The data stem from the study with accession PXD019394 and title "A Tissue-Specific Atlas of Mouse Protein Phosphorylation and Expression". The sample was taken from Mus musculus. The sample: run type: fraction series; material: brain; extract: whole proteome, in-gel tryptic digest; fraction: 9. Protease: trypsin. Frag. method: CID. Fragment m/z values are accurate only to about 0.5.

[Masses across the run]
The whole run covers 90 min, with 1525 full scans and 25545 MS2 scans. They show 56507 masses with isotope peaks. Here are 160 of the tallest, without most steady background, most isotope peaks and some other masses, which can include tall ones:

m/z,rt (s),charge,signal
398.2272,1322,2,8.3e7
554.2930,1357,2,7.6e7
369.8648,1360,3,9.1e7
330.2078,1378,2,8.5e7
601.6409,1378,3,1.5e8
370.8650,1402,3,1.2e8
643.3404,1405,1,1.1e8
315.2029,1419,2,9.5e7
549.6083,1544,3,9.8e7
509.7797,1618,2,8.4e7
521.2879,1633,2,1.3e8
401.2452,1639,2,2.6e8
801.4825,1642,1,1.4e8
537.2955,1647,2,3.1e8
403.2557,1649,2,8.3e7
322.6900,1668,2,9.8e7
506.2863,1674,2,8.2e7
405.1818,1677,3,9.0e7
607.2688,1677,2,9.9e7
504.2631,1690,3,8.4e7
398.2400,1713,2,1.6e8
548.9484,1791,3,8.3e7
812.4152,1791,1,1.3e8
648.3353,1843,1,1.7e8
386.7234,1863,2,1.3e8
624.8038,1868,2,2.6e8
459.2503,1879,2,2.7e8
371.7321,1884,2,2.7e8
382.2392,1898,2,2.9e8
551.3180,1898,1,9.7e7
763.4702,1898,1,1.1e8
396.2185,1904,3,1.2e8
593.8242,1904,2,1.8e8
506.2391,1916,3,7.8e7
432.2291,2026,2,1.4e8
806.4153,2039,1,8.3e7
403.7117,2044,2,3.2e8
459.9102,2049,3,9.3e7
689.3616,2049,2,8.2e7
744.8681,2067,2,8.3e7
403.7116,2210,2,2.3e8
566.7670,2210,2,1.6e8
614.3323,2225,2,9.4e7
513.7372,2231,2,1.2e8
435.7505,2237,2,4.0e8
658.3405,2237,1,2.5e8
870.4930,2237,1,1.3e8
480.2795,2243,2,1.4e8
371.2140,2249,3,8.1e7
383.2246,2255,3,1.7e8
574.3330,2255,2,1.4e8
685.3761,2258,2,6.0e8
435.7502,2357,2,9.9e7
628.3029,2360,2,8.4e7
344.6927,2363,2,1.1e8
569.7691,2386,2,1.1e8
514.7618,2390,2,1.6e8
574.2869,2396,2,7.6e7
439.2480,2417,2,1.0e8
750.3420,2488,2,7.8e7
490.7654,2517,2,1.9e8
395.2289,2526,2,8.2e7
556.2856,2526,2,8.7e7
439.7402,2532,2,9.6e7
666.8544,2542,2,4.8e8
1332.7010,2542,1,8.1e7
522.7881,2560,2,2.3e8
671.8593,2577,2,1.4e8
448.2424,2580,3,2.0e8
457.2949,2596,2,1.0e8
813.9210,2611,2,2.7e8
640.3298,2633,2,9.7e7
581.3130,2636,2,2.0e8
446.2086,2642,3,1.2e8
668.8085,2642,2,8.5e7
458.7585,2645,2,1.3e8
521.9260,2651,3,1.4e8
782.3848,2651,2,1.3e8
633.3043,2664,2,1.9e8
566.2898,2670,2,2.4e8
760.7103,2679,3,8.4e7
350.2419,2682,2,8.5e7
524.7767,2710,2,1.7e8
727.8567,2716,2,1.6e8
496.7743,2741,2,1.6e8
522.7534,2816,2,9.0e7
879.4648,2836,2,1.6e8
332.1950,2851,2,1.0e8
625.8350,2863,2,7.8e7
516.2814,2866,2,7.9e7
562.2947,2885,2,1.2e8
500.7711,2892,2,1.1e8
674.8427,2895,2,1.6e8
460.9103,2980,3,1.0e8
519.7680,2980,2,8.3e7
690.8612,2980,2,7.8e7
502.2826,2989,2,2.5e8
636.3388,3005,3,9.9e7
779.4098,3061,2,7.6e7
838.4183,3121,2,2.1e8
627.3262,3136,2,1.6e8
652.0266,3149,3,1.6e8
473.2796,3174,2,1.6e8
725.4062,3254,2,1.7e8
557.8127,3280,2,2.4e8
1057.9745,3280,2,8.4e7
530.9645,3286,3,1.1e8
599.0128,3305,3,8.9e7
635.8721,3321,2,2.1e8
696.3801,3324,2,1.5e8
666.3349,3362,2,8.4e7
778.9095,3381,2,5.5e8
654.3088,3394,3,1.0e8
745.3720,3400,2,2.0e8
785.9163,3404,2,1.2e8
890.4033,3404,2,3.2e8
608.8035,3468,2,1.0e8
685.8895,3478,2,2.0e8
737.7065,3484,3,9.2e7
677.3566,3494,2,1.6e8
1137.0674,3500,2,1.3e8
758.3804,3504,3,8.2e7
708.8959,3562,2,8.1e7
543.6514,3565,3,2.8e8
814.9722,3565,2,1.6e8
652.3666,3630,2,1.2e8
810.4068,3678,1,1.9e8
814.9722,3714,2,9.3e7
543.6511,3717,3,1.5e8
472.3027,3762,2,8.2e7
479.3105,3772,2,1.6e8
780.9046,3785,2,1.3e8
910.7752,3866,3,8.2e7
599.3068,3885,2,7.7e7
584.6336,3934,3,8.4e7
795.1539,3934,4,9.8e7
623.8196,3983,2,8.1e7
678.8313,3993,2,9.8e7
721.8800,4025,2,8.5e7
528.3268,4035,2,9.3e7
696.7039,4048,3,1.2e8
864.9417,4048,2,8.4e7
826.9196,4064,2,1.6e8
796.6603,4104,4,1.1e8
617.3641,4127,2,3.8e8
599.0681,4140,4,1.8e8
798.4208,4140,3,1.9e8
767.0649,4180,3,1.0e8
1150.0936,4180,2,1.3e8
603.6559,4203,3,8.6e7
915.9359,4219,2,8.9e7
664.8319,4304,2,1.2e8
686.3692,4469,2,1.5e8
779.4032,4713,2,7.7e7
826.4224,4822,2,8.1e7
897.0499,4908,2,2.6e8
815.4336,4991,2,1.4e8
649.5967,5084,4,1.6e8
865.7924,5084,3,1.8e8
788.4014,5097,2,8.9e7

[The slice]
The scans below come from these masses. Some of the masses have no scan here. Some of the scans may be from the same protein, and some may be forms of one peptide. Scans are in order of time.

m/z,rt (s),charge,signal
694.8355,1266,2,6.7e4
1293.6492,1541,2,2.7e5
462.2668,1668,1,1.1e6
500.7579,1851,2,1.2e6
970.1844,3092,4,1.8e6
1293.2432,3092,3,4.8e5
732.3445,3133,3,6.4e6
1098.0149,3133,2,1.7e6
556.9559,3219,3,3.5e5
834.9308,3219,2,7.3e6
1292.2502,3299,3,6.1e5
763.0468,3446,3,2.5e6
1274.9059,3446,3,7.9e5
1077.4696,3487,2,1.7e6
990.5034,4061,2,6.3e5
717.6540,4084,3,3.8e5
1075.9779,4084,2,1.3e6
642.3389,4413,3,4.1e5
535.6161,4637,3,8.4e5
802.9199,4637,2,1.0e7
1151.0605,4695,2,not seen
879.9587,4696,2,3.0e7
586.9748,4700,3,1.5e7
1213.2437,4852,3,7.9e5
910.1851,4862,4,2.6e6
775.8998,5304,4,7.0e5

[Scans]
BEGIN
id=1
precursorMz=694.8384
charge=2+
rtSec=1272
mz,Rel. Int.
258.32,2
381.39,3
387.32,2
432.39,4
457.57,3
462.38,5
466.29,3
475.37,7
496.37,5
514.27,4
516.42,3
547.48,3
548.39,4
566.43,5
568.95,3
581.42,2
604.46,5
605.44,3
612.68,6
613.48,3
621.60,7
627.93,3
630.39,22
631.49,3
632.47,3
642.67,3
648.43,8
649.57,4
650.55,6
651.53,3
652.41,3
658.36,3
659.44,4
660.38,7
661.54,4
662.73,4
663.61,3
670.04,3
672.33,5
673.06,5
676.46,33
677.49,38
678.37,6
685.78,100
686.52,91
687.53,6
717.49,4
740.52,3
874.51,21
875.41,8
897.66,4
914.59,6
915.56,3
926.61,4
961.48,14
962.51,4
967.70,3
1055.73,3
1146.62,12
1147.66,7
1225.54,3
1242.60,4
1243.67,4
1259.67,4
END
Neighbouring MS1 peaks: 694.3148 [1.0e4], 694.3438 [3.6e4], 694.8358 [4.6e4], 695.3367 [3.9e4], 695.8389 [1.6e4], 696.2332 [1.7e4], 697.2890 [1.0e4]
Annotated peaks: 462.38 = y4 | 496.37 = b5-H2O | 630.39 = y6-H2O or y12²⁺ | 648.43 = y6 | 649.57 = y6 13C | 685.78 = p-H2O²⁺ | 740.52 = b7 | 874.51 = y8 | 875.41 = y8 13C | 926.61 = b9 | 961.48 = y9 | 962.51 = y9 13C | 1055.73 = b10 | 1146.62 = y11 | 1147.66 = y11 13C | 1259.67 = y12
Candidate peptides: {"KLGQSPEGEEASR selected as M+1": 0.90}
Source protein: Calcium/calmodulin-dependent protein kinase type 1B (Pnck, Q9QYK9)

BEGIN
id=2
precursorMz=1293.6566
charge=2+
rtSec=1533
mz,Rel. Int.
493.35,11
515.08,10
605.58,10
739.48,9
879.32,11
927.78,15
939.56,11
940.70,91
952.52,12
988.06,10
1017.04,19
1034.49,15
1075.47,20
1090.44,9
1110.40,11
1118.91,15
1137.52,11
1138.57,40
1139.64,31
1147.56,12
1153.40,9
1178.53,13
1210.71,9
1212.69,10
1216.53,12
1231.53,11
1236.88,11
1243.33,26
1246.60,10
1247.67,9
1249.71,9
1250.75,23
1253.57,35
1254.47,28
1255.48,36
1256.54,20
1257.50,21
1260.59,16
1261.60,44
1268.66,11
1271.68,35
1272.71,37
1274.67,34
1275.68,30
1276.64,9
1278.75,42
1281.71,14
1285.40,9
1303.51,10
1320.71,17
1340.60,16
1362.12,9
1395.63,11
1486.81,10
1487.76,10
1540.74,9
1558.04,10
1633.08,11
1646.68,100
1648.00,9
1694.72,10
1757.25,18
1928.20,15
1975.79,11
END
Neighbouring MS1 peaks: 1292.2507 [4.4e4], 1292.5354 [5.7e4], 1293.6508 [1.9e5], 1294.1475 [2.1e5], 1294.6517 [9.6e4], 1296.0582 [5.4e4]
Annotated peaks: no ion series assigned
Candidate peptides: unassigned

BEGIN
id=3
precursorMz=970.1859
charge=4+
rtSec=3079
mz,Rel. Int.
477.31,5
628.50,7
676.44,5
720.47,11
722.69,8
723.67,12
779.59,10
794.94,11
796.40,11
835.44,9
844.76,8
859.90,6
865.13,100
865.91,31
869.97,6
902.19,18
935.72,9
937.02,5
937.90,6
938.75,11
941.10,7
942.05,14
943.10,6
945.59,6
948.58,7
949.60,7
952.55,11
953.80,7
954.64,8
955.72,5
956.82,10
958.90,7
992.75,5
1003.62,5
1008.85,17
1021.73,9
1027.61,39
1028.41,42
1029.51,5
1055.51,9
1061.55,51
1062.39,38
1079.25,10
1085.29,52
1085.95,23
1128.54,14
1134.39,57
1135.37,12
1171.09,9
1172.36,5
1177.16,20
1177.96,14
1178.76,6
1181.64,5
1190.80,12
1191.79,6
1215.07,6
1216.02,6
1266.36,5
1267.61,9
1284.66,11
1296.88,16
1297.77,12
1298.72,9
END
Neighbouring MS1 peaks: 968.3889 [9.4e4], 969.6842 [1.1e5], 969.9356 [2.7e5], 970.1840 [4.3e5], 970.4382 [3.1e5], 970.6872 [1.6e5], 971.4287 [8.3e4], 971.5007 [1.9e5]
Annotated peaks: no ion series assigned
Candidate peptides: unknown

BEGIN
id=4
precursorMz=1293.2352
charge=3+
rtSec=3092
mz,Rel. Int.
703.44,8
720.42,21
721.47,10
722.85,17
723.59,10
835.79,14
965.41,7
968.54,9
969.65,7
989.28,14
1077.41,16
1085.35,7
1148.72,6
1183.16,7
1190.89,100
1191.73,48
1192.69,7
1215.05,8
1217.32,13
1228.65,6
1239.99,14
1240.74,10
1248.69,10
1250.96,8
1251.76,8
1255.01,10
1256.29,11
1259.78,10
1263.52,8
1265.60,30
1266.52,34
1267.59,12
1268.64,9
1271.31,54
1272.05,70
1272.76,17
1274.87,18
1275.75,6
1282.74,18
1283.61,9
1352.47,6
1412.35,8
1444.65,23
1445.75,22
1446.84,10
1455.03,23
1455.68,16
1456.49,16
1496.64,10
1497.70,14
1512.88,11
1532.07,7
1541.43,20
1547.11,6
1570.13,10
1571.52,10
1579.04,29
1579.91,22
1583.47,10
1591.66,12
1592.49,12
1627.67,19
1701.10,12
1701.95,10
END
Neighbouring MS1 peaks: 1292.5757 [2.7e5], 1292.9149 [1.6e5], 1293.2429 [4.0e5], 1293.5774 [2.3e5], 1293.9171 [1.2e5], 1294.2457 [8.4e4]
Annotated peaks: 703.44 = y5-NH3 | 720.42 = y5 | 721.47 = y5 13C | 968.54 = b9 | 969.65 = b9 13C | 1077.41 = y19²⁺ or y8-NH3 | 1190.89 = y22²⁺ | 1256.29 = b25-H2O²⁺ | 1266.52 = b12-H2O | 1267.59 = b12-H2O 13C | 1444.65 = y12 | 1445.75 = y12 13C | 1455.03 = y27²⁺ | 1455.68 = b29²⁺ | 1496.64 = b14 | 1579.04 = b31²⁺ | 1591.66 = y30²⁺
Candidate peptides: {"M(ox)SLEFATGDSTQPN(deam)GGLSHTGTPKPPGVQMDQPC(cam)C(cam)R selected as M+2": 0.45}
Source protein: Endophilin-A1 (Sh3gl2, Q62420), if the peptide is right

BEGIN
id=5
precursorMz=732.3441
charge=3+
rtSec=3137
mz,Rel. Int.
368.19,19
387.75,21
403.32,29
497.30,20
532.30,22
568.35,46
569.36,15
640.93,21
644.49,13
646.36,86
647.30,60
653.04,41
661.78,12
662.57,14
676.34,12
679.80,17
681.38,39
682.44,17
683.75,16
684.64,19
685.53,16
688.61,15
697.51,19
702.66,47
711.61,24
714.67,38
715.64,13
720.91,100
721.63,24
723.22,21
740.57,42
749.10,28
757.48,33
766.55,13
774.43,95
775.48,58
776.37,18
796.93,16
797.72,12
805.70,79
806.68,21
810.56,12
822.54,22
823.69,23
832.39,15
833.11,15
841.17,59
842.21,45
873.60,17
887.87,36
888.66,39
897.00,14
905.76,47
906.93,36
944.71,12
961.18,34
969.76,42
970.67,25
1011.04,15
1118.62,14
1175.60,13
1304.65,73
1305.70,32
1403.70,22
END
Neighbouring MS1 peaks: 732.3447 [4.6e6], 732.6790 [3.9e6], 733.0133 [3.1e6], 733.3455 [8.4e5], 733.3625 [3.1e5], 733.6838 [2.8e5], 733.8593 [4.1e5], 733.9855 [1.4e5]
Annotated peaks: 368.19 = b3-H2O | 387.75 = y6²⁺ | 403.32 = y3 | 497.30 = b4-H2O | 532.30 = y4 | 568.35 = b5-H2O | 569.36 = b5-H2O 13C | 646.36 = y5 | 653.04 = b11-H2O²⁺ | 661.78 = b11²⁺ | 681.38 = b6-H2O | 682.44 = b6-H2O 13C | 684.64 = y11²⁺ | 711.61 = b12²⁺ | 749.10 = y12²⁺ | 766.55 = b13-H2O²⁺ | 774.43 = y6 | 805.70 = y13²⁺ | 841.17 = y14²⁺ | 873.60 = y7 | 905.76 = y15²⁺ | 944.71 = b16-H2O²⁺ | 969.76 = y16²⁺ | 1011.04 = b17²⁺ | 1175.60 = b10-H2O | 1403.70 = b12-H2O
Candidate peptides: {"EQQEAIEHIDEVQNEIDR": 0.99}
Source protein: Protein SET (Set, Q9EQU5)

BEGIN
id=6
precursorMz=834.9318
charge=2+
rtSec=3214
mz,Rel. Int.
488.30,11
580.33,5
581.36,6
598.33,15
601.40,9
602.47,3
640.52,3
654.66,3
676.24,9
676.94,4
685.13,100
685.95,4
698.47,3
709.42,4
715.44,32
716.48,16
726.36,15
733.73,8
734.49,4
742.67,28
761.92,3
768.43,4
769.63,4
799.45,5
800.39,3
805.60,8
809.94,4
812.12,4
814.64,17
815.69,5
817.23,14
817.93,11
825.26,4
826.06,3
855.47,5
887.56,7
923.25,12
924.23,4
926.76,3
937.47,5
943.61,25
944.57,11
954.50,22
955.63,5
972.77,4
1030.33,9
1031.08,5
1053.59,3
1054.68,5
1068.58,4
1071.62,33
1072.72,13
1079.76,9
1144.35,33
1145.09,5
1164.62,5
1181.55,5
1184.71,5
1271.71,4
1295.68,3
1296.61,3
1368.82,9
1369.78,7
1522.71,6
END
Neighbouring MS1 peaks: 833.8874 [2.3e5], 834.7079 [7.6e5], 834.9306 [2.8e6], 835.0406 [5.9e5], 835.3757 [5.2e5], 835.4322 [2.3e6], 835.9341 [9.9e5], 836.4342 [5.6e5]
Annotated peaks: 488.30 = y4 | 580.33 = b6-H2O | 581.36 = b6-NH3 | 598.33 = b6 | 601.40 = y5 | 602.47 = y5 13C | 685.13 = y12²⁺ | 709.42 = b7-NH3 | 715.44 = y6 | 716.48 = y6 13C | 726.36 = b7 | 742.67 = y13²⁺ | 799.45 = y14²⁺ | 814.64 = y7 | 815.69 = y7 13C | 855.47 = b8 | 937.47 = b9-NH3 | 943.61 = y8 | 944.57 = y8 13C | 954.50 = b9 | 955.63 = b9 13C | 1053.59 = y9-H2O | 1054.68 = y9-NH3 | 1068.58 = b10 | 1071.62 = y9 | 1072.72 = y9 13C | 1164.62 = b11-NH3 | 1181.55 = b11 | 1184.71 = y10 | 1271.71 = y11 | 1295.68 = b12 | 1296.61 = b12 13C | 1368.82 = y12 | 1369.78 = y12 13C | 1522.71 = b14
Candidate peptides: {"ANDPSLQEVNLNNIK": 0.99}
Source protein: Tropomodulin-2 (Tmod2, Q9JKK7)

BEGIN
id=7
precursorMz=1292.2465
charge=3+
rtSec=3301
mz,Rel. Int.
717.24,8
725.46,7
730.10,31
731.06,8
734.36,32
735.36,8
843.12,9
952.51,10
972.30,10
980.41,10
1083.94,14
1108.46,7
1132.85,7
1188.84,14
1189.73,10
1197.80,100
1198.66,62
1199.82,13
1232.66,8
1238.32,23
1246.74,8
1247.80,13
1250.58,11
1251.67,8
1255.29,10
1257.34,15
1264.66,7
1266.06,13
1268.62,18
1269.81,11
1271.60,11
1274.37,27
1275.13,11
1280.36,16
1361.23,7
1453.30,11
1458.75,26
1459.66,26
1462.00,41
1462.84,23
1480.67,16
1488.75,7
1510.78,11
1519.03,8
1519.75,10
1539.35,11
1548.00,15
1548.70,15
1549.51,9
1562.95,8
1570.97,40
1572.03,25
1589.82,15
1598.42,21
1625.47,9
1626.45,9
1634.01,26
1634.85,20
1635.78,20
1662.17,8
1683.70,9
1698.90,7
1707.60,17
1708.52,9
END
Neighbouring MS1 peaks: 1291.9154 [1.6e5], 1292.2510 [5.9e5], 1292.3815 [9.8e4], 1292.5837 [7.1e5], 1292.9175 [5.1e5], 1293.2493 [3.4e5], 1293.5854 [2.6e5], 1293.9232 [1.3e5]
Annotated peaks: 952.51 = b9 | 1246.74 = y23-H2O²⁺ | 1250.58 = b12-H2O | 1251.67 = b12-H2O 13C | 1268.62 = b12 | 1269.81 = b12 13C | 1462.00 = y27²⁺ | 1519.75 = y28²⁺ or b15-NH3 | 1698.90 = y32-H2O²⁺
Candidate peptides: {"MSLEFATGDSTQPNGGLSHTGTPKPPGVQM(ox)DQPC(cam)C(cam)R": 0.90}
Source protein: Endophilin-A1 (Sh3gl2, Q62420)

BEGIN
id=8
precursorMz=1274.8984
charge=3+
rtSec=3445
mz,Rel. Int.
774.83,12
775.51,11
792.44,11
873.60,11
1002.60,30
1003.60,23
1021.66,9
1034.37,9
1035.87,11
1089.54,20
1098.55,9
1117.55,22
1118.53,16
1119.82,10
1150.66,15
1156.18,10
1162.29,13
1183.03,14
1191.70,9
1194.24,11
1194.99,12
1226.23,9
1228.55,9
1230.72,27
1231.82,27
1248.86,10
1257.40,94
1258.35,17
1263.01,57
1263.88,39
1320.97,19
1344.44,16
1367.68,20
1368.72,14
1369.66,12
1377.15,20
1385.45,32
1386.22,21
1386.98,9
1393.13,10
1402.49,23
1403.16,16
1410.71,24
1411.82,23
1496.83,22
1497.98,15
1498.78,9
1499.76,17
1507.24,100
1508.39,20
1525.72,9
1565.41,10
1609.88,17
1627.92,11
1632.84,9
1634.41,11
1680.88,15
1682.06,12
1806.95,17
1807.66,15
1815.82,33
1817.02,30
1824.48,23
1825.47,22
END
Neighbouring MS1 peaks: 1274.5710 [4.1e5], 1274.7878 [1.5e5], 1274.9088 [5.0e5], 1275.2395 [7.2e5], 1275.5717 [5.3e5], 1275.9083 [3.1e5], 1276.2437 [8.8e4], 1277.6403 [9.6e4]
Annotated peaks: 792.44 = b7-H2O | 873.60 = y7 | 1002.60 = y8 | 1003.60 = y8 13C | 1034.37 = y17²⁺ | 1098.55 = y18²⁺ or b20-H2O²⁺ | 1117.55 = y9 | 1118.53 = y9 13C | 1228.55 = b22²⁺ | 1230.72 = y10 | 1367.68 = y11 | 1368.72 = y11 13C | 1385.45 = y23²⁺ | 1496.83 = y12 | 1497.98 = y12 13C | 1499.76 = b14 | 1507.24 = y26²⁺ | 1609.88 = y13 | 1627.92 = b15 | 1680.88 = y14 | 1682.06 = y14 13C | 1815.82 = b32-H2O²⁺
Candidate peptides: {"ELNSNHDGADETSEKEQQ(deam)EAIEHIDEVQNEIDR": 0.40, "ELNSNHDGADETSEKEQ(deam)QEAIEHIDEVQNEIDR": 0.40}
The site of the modification is ambiguous.
Source protein: a variant or close relative of Protein SET (Set, Q9EQU5)

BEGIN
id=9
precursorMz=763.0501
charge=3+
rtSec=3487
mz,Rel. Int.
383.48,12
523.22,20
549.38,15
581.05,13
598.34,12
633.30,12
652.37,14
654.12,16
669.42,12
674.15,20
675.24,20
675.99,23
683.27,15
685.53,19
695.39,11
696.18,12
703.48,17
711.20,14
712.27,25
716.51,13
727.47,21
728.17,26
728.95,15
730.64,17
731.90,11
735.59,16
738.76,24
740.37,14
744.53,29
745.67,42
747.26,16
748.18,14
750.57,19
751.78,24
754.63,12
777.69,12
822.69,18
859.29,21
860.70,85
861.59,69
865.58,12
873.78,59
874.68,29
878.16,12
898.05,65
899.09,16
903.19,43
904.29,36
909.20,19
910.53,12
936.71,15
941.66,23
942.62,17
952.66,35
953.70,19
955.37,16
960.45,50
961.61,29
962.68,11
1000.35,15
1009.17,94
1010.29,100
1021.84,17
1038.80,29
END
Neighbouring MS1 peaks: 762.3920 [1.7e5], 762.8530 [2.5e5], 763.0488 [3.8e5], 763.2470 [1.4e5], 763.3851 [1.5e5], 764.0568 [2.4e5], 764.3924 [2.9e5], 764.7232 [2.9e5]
Annotated peaks: 898.05 = b16²⁺ | 903.19 = y16²⁺ | 941.66 = b17²⁺ | 960.45 = y17²⁺ | 1009.17 = y18²⁺
Candidate peptides: {"LRPDIRAMENGEIDLASEEK selected as M+1": 0.98}
Source protein: Oxysterol-binding protein-related protein 1 (Osbpl1a, Q91XL9)

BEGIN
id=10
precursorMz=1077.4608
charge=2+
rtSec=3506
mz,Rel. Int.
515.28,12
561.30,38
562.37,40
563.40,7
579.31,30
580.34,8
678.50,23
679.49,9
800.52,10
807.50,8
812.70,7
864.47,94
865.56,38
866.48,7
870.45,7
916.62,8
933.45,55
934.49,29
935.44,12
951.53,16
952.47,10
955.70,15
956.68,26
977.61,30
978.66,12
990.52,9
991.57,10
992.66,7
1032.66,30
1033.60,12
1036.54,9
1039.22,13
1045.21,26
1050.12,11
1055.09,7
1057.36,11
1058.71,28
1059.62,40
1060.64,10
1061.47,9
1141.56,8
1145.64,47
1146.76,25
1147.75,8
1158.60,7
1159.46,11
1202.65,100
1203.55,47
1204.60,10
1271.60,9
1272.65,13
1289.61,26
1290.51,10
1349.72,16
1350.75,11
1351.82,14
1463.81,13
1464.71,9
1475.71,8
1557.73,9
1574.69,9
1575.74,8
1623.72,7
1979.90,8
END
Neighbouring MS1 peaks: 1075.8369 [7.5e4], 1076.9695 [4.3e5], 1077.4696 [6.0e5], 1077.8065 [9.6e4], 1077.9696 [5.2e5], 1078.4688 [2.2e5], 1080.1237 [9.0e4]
Annotated peaks: 561.30 = y5-H2O | 579.31 = y5 | 580.34 = y5 13C | 678.50 = y6 | 679.49 = y6 13C | 807.50 = y7 | 812.70 = y15²⁺ | 864.47 = y8 | 865.56 = y8 13C | 933.45 = b8-H2O | 951.53 = b8 | 952.47 = b8 13C | 977.61 = y9 | 978.66 = y9 13C | 990.52 = b9-H2O | 1145.64 = y11 | 1146.76 = y11 13C | 1158.60 = b11-H2O | 1159.46 = b11-NH3 | 1202.65 = y12 | 1203.55 = y12 13C | 1271.60 = b12-H2O | 1272.65 = b12-NH3 | 1289.61 = b12 | 1290.51 = b12 13C | 1349.72 = y13 | 1350.75 = y13 13C | 1463.81 = y14 | 1464.71 = y14 13C | 1475.71 = b14 | 1557.73 = b15-NH3 | 1574.69 = b15 | 1575.74 = b15 13C | 1623.72 = y15
Candidate peptides: {"ELGDDC(cam)NFGPALGEVGEAM(ox)R selected as M+1": 0.85}
Source protein: Endophilin-A1 (Sh3gl2, Q62420)

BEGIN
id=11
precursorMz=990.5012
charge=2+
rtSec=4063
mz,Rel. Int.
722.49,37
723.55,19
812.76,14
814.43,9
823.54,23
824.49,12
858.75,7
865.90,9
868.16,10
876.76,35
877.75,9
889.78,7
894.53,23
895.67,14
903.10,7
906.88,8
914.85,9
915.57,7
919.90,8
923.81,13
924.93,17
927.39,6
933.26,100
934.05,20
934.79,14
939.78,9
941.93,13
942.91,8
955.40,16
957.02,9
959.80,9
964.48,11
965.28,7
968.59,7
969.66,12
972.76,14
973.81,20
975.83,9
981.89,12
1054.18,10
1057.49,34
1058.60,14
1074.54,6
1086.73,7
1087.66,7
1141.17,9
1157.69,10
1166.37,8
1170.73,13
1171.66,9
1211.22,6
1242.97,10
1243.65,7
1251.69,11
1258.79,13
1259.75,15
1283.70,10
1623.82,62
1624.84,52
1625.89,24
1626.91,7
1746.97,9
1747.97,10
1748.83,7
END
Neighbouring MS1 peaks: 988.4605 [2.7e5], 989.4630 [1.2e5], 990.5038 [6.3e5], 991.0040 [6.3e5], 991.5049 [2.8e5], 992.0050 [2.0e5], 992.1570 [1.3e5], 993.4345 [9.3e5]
Annotated peaks: 722.49 = y6 | 723.55 = y6 13C | 812.76 = y14²⁺ | 823.54 = y7 | 824.49 = y7 13C | 876.76 = y15²⁺ | 894.53 = y8 | 895.67 = y8 13C | 933.26 = y16²⁺ | 981.89 = p-H2O²⁺ | 1057.49 = y9 | 1058.60 = y9 13C | 1086.73 = b9 | 1157.69 = b10 | 1170.73 = y10 | 1171.66 = y10 13C | 1258.79 = b11 | 1283.70 = y11 | 1623.82 = y14 | 1624.84 = y14 13C | 1746.97 = b15 | 1747.97 = b15 13C
Candidate peptides: {"DLKPENLLYATPFEDSK": 0.99}
Source protein: Calcium/calmodulin-dependent protein kinase type 1B (Pnck, Q9QYK9)

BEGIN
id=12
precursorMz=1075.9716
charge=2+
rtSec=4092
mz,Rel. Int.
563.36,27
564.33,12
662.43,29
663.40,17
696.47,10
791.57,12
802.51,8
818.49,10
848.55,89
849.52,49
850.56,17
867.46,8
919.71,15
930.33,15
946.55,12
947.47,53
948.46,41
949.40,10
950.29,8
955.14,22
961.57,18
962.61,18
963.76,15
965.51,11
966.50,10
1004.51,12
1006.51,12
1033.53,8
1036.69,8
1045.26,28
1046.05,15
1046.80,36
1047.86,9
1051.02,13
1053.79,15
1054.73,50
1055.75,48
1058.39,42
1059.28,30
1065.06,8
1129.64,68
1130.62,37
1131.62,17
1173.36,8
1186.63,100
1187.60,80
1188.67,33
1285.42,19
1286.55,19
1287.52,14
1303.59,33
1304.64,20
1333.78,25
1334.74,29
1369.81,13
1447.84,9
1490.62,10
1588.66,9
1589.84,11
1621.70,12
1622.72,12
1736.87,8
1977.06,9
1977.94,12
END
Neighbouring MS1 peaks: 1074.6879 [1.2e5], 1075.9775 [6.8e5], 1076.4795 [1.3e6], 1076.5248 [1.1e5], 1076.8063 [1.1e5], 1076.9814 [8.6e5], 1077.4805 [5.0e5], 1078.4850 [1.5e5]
Annotated peaks: 563.36 = y5 | 564.33 = y5 13C | 662.43 = y6 | 663.40 = y6 13C | 791.57 = y7 | 818.49 = b7 | 848.55 = y8 | 849.52 = y8 13C | 947.47 = b8-H2O | 948.46 = b8-H2O 13C | 955.14 = y18²⁺ | 961.57 = y9 | 965.51 = b8 | 1004.51 = b9-H2O | 1129.64 = y11 | 1130.62 = y11 13C | 1186.63 = y12 | 1187.60 = y12 13C | 1303.59 = b12 | 1304.64 = b12 13C | 1333.78 = y13 | 1447.84 = y14 | 1588.66 = b15 | 1621.70 = y15 | 1622.72 = y15 13C | 1736.87 = y16 | 1977.06 = b19 | 1977.94 = b19 13C
Candidate peptides: {"ELGDDC(pam)NFGPALGEVGEAMR": 0.85}
Source protein: Endophilin-A1 (Sh3gl2, Q62420)

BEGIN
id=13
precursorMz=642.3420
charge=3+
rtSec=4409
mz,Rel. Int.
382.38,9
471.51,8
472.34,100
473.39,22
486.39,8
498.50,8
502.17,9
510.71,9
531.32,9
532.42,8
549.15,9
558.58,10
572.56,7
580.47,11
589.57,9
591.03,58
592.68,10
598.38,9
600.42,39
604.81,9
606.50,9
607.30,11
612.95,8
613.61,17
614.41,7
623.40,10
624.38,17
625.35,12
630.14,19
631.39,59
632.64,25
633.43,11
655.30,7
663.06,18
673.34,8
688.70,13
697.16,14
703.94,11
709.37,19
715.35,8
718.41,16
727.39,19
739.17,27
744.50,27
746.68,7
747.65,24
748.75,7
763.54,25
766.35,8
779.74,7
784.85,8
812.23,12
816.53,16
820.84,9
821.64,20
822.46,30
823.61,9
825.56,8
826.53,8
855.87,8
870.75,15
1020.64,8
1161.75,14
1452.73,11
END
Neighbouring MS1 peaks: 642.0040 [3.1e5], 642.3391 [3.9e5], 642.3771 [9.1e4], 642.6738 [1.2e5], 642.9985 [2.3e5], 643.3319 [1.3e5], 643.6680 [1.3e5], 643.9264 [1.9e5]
Annotated peaks: 382.38 = y6²⁺ | 472.34 = y4 | 473.39 = y4 13C | 510.71 = y8²⁺ | 572.56 = b10-H2O²⁺ | 591.03 = y9²⁺ | 600.42 = y5 | 631.39 = b6 | 663.06 = b11²⁺ | 697.16 = y11²⁺ | 744.50 = b7 | 747.65 = y12²⁺ | 763.54 = y6 | 820.84 = y13²⁺ | 870.75 = y14²⁺ | 1020.64 = y8 | 1161.75 = b10 | 1452.73 = b12
Candidate peptides: {"LAVFTVLC(cam)EQYQPSLR selected as M+1": 0.99}
Source protein: Golgi to ER traffic protein 4 homolog (Get4, Q9D1H7)

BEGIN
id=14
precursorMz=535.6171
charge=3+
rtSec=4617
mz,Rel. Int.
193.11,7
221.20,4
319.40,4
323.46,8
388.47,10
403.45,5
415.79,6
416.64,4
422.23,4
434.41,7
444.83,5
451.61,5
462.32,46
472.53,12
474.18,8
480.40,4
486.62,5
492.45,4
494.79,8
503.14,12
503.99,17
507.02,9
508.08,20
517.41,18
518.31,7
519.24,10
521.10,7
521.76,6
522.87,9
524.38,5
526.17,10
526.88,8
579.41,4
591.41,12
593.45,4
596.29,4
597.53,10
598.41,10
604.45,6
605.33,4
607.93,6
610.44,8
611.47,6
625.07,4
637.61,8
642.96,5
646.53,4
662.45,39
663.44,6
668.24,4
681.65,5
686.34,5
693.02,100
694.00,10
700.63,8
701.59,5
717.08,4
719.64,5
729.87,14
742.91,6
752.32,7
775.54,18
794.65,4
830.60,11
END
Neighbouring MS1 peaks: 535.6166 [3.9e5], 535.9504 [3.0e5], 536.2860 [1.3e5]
Annotated peaks: 221.20 = b2 | 388.47 = y7²⁺ | 415.79 = b8²⁺ | 444.83 = y8²⁺ | 462.32 = y4 | 472.53 = b9²⁺ | 480.40 = y9²⁺ | 508.08 = b10²⁺ | 517.41 = b5 | 518.31 = b5 13C | 591.41 = y5 | 607.93 = b12²⁺ | 662.45 = y6 | 663.44 = y6 13C | 693.02 = y13²⁺ | 729.87 = b14²⁺ | 775.54 = y7 | 830.60 = b8
Candidate peptides: {"GYPQAEALLAEAMLK": 0.99}
Source protein: Endophilin-A1 (Sh3gl2, Q62420)

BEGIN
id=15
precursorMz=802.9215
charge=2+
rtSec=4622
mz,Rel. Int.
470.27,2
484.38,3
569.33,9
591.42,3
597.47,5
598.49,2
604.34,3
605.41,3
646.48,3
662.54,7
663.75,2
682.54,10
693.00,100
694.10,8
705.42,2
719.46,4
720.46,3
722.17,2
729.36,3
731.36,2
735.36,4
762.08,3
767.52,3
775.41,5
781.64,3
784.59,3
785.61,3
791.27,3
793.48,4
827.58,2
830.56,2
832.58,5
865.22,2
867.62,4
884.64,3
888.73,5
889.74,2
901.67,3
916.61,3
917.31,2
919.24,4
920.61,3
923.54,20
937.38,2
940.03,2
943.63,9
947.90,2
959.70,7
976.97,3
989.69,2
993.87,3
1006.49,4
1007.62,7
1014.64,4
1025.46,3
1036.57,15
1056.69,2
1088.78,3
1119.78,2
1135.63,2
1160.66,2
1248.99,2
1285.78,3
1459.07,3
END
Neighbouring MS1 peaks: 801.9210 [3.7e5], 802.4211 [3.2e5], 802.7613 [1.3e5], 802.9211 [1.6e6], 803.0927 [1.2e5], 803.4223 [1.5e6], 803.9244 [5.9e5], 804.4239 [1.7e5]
Same neutral mass as scan 14, in a different charge state and at about the same time. Recurring here: that scan's b8, y5, y6 and y13²⁺.
Annotated peaks: 591.42 = y5 | 646.48 = b6 | 662.54 = y6 | 693.00 = y13²⁺ | 830.56 = b8 | 888.73 = y8 | 889.74 = y8 13C | 943.63 = b9 | 959.70 = y9 | 1014.64 = b10 | 1088.78 = y10
Candidate peptides: {"GYPQAEALLAEAMLK": 0.99}
Source protein: Endophilin-A1 (Sh3gl2, Q62420)

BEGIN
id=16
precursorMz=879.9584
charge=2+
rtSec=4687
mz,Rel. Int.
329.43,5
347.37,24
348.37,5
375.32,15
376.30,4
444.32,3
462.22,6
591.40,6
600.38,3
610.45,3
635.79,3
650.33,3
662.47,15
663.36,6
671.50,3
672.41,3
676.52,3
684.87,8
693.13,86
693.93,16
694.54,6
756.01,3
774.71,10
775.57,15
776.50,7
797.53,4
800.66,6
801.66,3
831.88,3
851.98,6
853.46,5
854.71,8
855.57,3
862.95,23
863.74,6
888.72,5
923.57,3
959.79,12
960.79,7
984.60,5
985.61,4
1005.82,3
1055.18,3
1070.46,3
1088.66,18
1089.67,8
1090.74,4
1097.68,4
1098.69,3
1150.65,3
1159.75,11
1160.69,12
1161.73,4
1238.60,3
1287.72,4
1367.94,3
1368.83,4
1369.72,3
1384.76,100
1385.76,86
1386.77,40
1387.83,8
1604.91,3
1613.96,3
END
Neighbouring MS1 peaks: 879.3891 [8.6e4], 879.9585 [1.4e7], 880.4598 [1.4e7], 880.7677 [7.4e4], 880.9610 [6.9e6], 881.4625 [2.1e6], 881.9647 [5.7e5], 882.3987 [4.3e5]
Relative to scan 14, this peptide measures about 154.07 Da heavier. Shared peaks include scan 14's y5, y6, y7 and y13²⁺. Moved by the same mass: that scan's b2 to 375.32 (b4 here), b5 to 671.50 (b7 here), b8 to 984.60 (b10 here).
Annotated peaks: 347.37 = a4 | 375.32 = b4 | 376.30 = b4 13C | 591.40 = y5 | 600.38 = b6 | 662.47 = y6 | 663.36 = y6 13C | 671.50 = b7 | 693.13 = y13²⁺ | 774.71 = y14²⁺ | 775.57 = y7 | 776.50 = y7 13C | 853.46 = b9-H2O | 888.72 = y8 | 959.79 = y9 | 960.79 = y9 13C | 984.60 = b10 | 985.61 = b10 13C | 1088.66 = y10 | 1089.67 = y10 13C | 1097.68 = b11 | 1098.69 = b11 13C | 1150.65 = b12-H2O | 1159.75 = y11 | 1287.72 = y12 | 1368.83 = b14 | 1369.72 = b14 13C | 1384.76 = y13 | 1385.76 = y13 13C | 1604.91 = y15
Candidate peptides: {"GPGYPQAEALLAEAMLK": 0.99}
Source protein: Endophilin-A1 (Sh3gl2, Q62420)

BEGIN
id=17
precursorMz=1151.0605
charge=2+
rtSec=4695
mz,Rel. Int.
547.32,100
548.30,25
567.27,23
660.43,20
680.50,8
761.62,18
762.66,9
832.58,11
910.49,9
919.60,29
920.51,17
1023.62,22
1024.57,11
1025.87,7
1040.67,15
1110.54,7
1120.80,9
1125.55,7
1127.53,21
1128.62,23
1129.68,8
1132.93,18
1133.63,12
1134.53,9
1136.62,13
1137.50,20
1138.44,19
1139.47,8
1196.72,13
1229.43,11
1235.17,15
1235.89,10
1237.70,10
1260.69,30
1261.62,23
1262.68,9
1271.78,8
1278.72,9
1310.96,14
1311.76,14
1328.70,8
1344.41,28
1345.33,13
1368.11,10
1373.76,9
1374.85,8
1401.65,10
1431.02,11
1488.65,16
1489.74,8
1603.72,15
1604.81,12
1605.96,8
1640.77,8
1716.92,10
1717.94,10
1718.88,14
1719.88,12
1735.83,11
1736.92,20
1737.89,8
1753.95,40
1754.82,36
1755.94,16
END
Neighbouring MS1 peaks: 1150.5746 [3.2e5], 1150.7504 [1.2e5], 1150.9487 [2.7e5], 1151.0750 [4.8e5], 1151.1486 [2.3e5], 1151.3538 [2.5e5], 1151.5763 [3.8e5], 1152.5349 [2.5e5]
Annotated peaks: 547.32 = y5 | 548.30 = y5 13C | 567.27 = b5-H2O | 660.43 = y6 | 680.50 = b6-H2O | 761.62 = y7 | 762.66 = y7 13C | 832.58 = y8 | 910.49 = b8-H2O | 919.60 = y9 | 920.51 = y9 13C | 1023.62 = b9-H2O | 1127.53 = y11-H2O | 1128.62 = y11-NH3 or a10 | 1260.69 = y12 | 1261.62 = y12 13C | 1373.76 = y13 | 1374.85 = y13 13C | 1488.65 = y14 | 1489.74 = y14 13C | 1603.72 = y15 | 1604.81 = y15 13C | 1716.92 = y16 | 1717.94 = y16 13C | 1736.92 = b16-H2O
Candidate peptides: {"QLEN(deam)VLDDLDPESATLPAGFR": 0.20, "Q(deam)LENVLDDLDPESATLPAGFR": 0.15}
The site of the modification is ambiguous.
Source protein: Tropomodulin-2 (Tmod2, Q9JKK7), if the peptide is right

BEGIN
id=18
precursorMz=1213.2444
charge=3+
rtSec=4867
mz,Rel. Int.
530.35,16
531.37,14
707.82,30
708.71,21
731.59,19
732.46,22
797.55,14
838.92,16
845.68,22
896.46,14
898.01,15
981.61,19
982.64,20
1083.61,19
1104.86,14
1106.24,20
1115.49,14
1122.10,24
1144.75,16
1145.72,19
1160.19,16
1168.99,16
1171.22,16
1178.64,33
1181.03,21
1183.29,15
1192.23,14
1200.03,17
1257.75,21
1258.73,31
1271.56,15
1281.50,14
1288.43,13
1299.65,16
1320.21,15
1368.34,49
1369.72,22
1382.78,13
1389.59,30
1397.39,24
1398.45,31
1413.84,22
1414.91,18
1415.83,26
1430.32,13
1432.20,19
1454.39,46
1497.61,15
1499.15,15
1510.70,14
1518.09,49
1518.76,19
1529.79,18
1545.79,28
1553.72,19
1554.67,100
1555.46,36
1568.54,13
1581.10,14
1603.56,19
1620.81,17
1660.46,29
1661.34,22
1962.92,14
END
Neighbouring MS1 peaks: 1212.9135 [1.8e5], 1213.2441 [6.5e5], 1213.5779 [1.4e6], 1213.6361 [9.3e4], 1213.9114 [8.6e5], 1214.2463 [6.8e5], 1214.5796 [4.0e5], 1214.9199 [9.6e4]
Annotated peaks: 530.35 = y5 | 707.82 = y13²⁺ | 732.46 = y7 | 845.68 = y8 | 981.61 = b19²⁺ | 982.64 = y9 | 1083.61 = y31³⁺ | 1145.72 = y10 | 1258.73 = y11 | 1299.65 = b13 | 1368.34 = y25²⁺ | 1397.39 = b26²⁺ | 1432.20 = y26²⁺ | 1497.61 = b28²⁺ | 1518.09 = y28²⁺ | 1529.79 = y14 | 1553.72 = y29²⁺ | 1554.67 = b29²⁺ | 1603.56 = b30²⁺ | 1660.46 = b31²⁺
Candidate peptides: {"FENAAAGNKPEAVEVTFADFDGVLYHISN(deam)PNGDK": 0.50, "FENAAAGNKPEAVEVTFADFDGVLYHISNPN(deam)GDK": 0.40}
The site of the modification is ambiguous.
Source protein: Actin-related protein 2/3 complex subunit 2 (Arpc2, Q9CVB6)

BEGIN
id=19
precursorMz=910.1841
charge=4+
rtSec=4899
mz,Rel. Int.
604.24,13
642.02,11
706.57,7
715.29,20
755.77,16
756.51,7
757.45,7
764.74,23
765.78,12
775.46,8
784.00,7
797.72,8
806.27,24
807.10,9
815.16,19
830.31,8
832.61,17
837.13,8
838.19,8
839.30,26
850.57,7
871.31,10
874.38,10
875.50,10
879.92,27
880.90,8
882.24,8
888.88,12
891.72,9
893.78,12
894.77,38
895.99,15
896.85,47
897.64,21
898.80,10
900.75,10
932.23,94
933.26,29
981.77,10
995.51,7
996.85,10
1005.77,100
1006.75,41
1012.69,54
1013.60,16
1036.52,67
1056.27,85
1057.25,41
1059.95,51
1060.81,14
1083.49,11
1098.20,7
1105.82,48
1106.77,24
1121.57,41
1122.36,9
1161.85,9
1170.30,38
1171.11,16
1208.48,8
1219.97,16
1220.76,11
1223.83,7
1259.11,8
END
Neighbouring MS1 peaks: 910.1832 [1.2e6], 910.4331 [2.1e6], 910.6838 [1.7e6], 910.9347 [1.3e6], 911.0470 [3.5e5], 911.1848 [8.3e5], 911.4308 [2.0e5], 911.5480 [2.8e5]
Annotated peaks: 604.24 = b6 | 715.29 = y7-NH3 or b14²⁺ | 775.46 = b8 | 815.16 = b16²⁺ | 837.13 = y23³⁺ | 932.23 = y17²⁺ | 981.77 = b19²⁺ | 1005.77 = y18²⁺ | 1056.27 = y19²⁺ | 1059.95 = y30³⁺ | 1083.49 = y31³⁺ | 1105.82 = y20²⁺ | 1121.57 = y32³⁺ | 1170.30 = y21²⁺ | 1219.97 = y22²⁺
Candidate peptides: {"FENAAAGNKPEAVEVTFADFDGVLYHISNPN(deam)GDK": 0.75, "FENAAAGNKPEAVEVTFADFDGVLYHISN(deam)PNGDK": 0.15}
The site of the modification is ambiguous.
Source protein: Actin-related protein 2/3 complex subunit 2 (Arpc2, Q9CVB6)

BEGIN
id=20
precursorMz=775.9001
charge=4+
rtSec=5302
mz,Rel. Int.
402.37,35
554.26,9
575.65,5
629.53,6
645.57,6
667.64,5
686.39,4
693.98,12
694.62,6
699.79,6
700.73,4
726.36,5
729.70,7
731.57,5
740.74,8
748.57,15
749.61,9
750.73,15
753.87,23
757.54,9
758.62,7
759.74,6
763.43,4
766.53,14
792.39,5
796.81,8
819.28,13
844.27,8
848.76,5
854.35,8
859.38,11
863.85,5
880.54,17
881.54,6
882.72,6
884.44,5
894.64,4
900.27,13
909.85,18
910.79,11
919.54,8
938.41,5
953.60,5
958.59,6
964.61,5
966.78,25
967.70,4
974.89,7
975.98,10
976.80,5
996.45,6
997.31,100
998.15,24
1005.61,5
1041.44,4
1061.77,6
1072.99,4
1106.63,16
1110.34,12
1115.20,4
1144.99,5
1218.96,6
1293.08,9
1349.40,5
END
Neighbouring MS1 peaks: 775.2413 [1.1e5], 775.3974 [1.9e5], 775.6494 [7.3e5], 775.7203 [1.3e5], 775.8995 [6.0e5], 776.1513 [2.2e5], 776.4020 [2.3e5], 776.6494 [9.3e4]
Annotated peaks: 402.37 = y4 | 554.26 = b5 | 629.53 = y6 | 766.53 = b7 | 819.28 = b15²⁺ | 880.54 = b8 | 881.54 = b8 13C | 919.54 = b17²⁺ | 975.98 = b18²⁺ | 997.31 = y18²⁺ | 1106.63 = b10 | 1115.20 = b20²⁺ | 1293.08 = b23²⁺
Candidate peptides: {"VYGSFLVNPEPGYN(deam)VSLLYDLENLPASK selected as M+1": 0.75, "VYGSFLVNPEPGYNVSLLYDLENLPASK selected as M+2": 0.10}
The 1 Da shift has two readings: isotope or deamidation.
Source protein: Actin-related protein 2/3 complex subunit 2 (Arpc2, Q9CVB6)

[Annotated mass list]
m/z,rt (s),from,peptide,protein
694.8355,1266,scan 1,KLGQSPEGEEASR selected as M+1,Pnck
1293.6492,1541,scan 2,unassigned,-
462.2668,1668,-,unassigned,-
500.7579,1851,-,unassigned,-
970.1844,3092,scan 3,unassigned,-
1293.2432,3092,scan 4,M(ox)SLEFATGDSTQPN(deam)GGLSHTGTPKPPGVQMDQPC(cam)C(cam)R selected as M+2 (only a guess),"Sh3gl2, if the peptide is right"
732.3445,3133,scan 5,EQQEAIEHIDEVQNEIDR,Set
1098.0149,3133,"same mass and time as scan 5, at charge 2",EQQEAIEHIDEVQNEIDR,Set
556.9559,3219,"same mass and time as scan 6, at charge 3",ANDPSLQEVNLNNIK,Tmod2
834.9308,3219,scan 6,ANDPSLQEVNLNNIK,Tmod2
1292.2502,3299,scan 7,MSLEFATGDSTQPNGGLSHTGTPKPPGVQM(ox)DQPC(cam)C(cam)R,Sh3gl2
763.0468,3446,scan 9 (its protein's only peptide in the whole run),LRPDIRAMENGEIDLASEEK selected as M+1,Osbpl1a (rests on one peptide)
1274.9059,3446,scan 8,ELNSNHDGADETSEKEQQ(deam)EAIEHIDEVQNEIDR (site uncertain),a variant or close relative of Set
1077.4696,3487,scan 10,ELGDDC(cam)NFGPALGEVGEAM(ox)R selected as M+1,Sh3gl2
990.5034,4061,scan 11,DLKPENLLYATPFEDSK,Pnck
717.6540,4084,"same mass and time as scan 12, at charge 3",ELGDDC(pam)NFGPALGEVGEAMR,Sh3gl2
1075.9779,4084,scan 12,ELGDDC(pam)NFGPALGEVGEAMR,Sh3gl2
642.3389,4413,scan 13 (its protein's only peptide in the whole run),LAVFTVLC(cam)EQYQPSLR selected as M+1,Get4 (rests on one peptide)
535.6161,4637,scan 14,GYPQAEALLAEAMLK,Sh3gl2
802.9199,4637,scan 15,GYPQAEALLAEAMLK,Sh3gl2
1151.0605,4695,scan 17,QLEN(deam)VLDDLDPESATLPAGFR (only a guess),"Tmod2, if the peptide is right"
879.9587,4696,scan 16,GPGYPQAEALLAEAMLK,Sh3gl2
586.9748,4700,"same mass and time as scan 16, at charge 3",GPGYPQAEALLAEAMLK,Sh3gl2
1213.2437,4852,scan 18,FENAAAGNKPEAVEVTFADFDGVLYHISN(deam)PNGDK (site uncertain),Arpc2
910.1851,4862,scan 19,FENAAAGNKPEAVEVTFADFDGVLYHISNPN(deam)GDK (site uncertain),Arpc2
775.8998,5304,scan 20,VYGSFLVNPEPGYN(deam)VSLLYDLENLPASK selected as M+1 (uncertain),Arpc2

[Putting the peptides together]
- Scans 1 and 11: 2 peptides of Calcium/calmodulin-dependent protein kinase type 1B (Pnck, Q9QYK9). These scans cover residues 136-152 and 312-324 of its 343 residues.
- Scans 5 and 8: 2 peptides of Protein SET (Set, Q9EQU5) or of its close relatives.
- Scans 7, 10, 12, 14, 15 and 16: 4 peptides of Endophilin-A1 (Sh3gl2, Q62420). These scans cover residues 83-99, 103-122 and 261-296 of its 352 residues. Scan 4 may belong here too.
- Scans 18, 19 and 20: 2 peptides of Actin-related protein 2/3 complex subunit 2 (Arpc2, Q9CVB6). These scans cover residues 19-52 and 79-106 of its 300 residues.